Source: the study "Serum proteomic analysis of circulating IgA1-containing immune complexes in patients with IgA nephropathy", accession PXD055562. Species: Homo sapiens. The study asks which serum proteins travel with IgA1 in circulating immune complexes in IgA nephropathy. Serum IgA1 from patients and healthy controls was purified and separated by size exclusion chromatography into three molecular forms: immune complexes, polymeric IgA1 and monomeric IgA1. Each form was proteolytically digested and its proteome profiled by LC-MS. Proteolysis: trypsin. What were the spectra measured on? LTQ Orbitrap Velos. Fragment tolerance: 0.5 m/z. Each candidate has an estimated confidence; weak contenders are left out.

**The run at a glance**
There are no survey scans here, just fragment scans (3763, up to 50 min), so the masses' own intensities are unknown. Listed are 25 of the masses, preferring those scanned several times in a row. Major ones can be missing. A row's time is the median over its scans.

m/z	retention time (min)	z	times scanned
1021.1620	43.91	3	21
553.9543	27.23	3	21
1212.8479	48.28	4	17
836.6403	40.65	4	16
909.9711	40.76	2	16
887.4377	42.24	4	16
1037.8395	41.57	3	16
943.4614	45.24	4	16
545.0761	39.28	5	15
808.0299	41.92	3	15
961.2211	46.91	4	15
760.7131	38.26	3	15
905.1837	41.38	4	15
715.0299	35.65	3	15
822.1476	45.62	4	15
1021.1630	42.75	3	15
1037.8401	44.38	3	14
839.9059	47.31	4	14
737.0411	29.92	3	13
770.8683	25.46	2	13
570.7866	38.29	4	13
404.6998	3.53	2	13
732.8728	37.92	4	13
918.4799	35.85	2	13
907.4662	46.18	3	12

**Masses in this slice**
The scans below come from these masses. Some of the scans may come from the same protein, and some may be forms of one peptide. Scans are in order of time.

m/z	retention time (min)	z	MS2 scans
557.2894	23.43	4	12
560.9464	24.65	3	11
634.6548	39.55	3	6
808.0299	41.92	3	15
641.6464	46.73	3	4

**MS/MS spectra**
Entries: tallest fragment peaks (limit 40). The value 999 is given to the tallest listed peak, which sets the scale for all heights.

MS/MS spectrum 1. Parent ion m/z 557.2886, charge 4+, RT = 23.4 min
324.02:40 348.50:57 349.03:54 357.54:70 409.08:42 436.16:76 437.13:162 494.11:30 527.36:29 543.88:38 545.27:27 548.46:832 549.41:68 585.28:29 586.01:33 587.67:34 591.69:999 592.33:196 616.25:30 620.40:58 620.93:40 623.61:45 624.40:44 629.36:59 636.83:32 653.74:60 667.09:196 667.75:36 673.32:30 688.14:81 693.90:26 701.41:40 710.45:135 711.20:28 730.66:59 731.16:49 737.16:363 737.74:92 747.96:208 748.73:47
Annotation: none
Candidate: unidentified

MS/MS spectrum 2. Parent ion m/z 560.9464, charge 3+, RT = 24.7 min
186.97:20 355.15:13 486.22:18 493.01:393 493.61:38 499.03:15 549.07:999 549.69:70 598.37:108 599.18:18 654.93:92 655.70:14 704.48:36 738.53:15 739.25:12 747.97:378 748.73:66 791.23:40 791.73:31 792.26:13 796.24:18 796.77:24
Annotation:
y(10) 2+ 549.69
y(11) 2+ 598.37
y(12) 2+ 654.93
y(13) 2+ 704.48
y(14) 2+ 747.97
y(15) 2+ 791.23
y(14)-H2O 3+ 493.01
Candidate: VSSVLPGCAEPWNHGK
Match probability: 0.99
From: Immunoglobulin heavy constant alpha 1 (IGHA1, P01876)

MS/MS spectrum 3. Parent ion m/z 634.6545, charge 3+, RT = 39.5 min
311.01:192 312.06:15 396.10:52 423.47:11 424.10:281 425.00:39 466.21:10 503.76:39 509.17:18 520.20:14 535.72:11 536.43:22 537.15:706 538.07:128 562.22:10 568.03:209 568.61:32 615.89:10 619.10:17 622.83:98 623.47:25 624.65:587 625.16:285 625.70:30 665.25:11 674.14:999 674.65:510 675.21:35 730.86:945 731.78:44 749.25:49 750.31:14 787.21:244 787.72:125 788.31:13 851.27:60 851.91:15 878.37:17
Annotation:
y(8) 2+ 503.76
y(10) 2+ 624.65
y(11) 2+ 674.14
y(12) 2+ 730.86
y(13) 2+ 787.21
y(14) 2+ 851.27
b(3)-H2O 311.01
b(4)-H2O 424.10
y(14) 3+ or y(9) 2+ 568.03
b(4)-H2O iso1 425.00
Candidate: EAQLLVIENEVCNHYK
Match probability: 0.99
From: Apolipoprotein(a) (LPA, P08519)

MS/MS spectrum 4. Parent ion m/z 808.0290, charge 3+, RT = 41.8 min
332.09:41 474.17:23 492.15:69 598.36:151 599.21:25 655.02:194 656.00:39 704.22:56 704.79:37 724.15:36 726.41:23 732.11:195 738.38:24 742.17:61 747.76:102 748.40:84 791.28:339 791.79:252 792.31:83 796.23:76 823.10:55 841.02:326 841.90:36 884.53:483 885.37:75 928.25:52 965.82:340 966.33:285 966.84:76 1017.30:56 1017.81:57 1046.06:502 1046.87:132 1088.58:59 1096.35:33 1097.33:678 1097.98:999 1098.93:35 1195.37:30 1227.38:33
Compared with scan 2, this peptide measures about 741.25 Da heavier. Shared peaks include scan 2's y(11) 2+, y(13) 2+, y(14) 2+ and y(15) 2+.
Annotation:
y(6) 738.38
y(11) 1195.37
y(11) 2+ 598.36
y(13) 2+ 704.22
y(14) 2+ 747.76
y(15) 2+ 791.28
y(17) 2+ 884.53
y(18) 2+ 965.82
y(19) 2+ 1017.30
y(20) 2+ 1046.06
y(21) 2+ 1097.33
y(21) 3+ 732.11
b(3) 332.09
b(5) 492.15
b(6) 655.02
b(7) 742.17
b(9) 928.25
b(12) 1227.38
b(7)-H2O 724.15
b(8)-H2O 823.10
b(11)-H2O 1096.35
y(16) 2+ or b(8) 841.02
b(6) iso1 656.00
Candidate: DLCGCYSVSSVLPGCAEPWNHGK
Match probability: 0.99
From: Immunoglobulin heavy constant alpha 1 (IGHA1, P01876)

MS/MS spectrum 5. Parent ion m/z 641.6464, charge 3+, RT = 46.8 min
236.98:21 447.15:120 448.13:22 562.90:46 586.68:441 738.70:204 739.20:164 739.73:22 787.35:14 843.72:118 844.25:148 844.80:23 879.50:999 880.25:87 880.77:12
Annotation:
y(2) 236.98
y(4) 447.15
b(7) 739.20
b(14) 2+ 738.70
b(16) 2+ 844.25
b(16) 3+ 562.90
b(17) 2+ 879.50
b(17) 3+ 586.68
y(4) iso1 448.13
Candidate: KGDTFSCMVGHEALPLAF
Match probability: 0.90
From: Immunoglobulin heavy constant alpha 1 (IGHA1, P01876)

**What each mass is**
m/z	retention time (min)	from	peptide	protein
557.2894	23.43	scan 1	not assigned	-
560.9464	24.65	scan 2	VSSVLPGCAEPWNHGK	IGHA1
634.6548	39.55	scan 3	EAQLLVIENEVCNHYK	LPA
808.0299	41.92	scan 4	DLCGCYSVSSVLPGCAEPWNHGK	IGHA1
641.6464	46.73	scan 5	KGDTFSCMVGHEALPLAF	IGHA1

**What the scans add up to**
- Scans 2, 4 and 5: 3 peptides of Immunoglobulin heavy constant alpha 1 (IGHA1, P01876). These scans cover residues 178-200 and 307-324 of its 398 residues.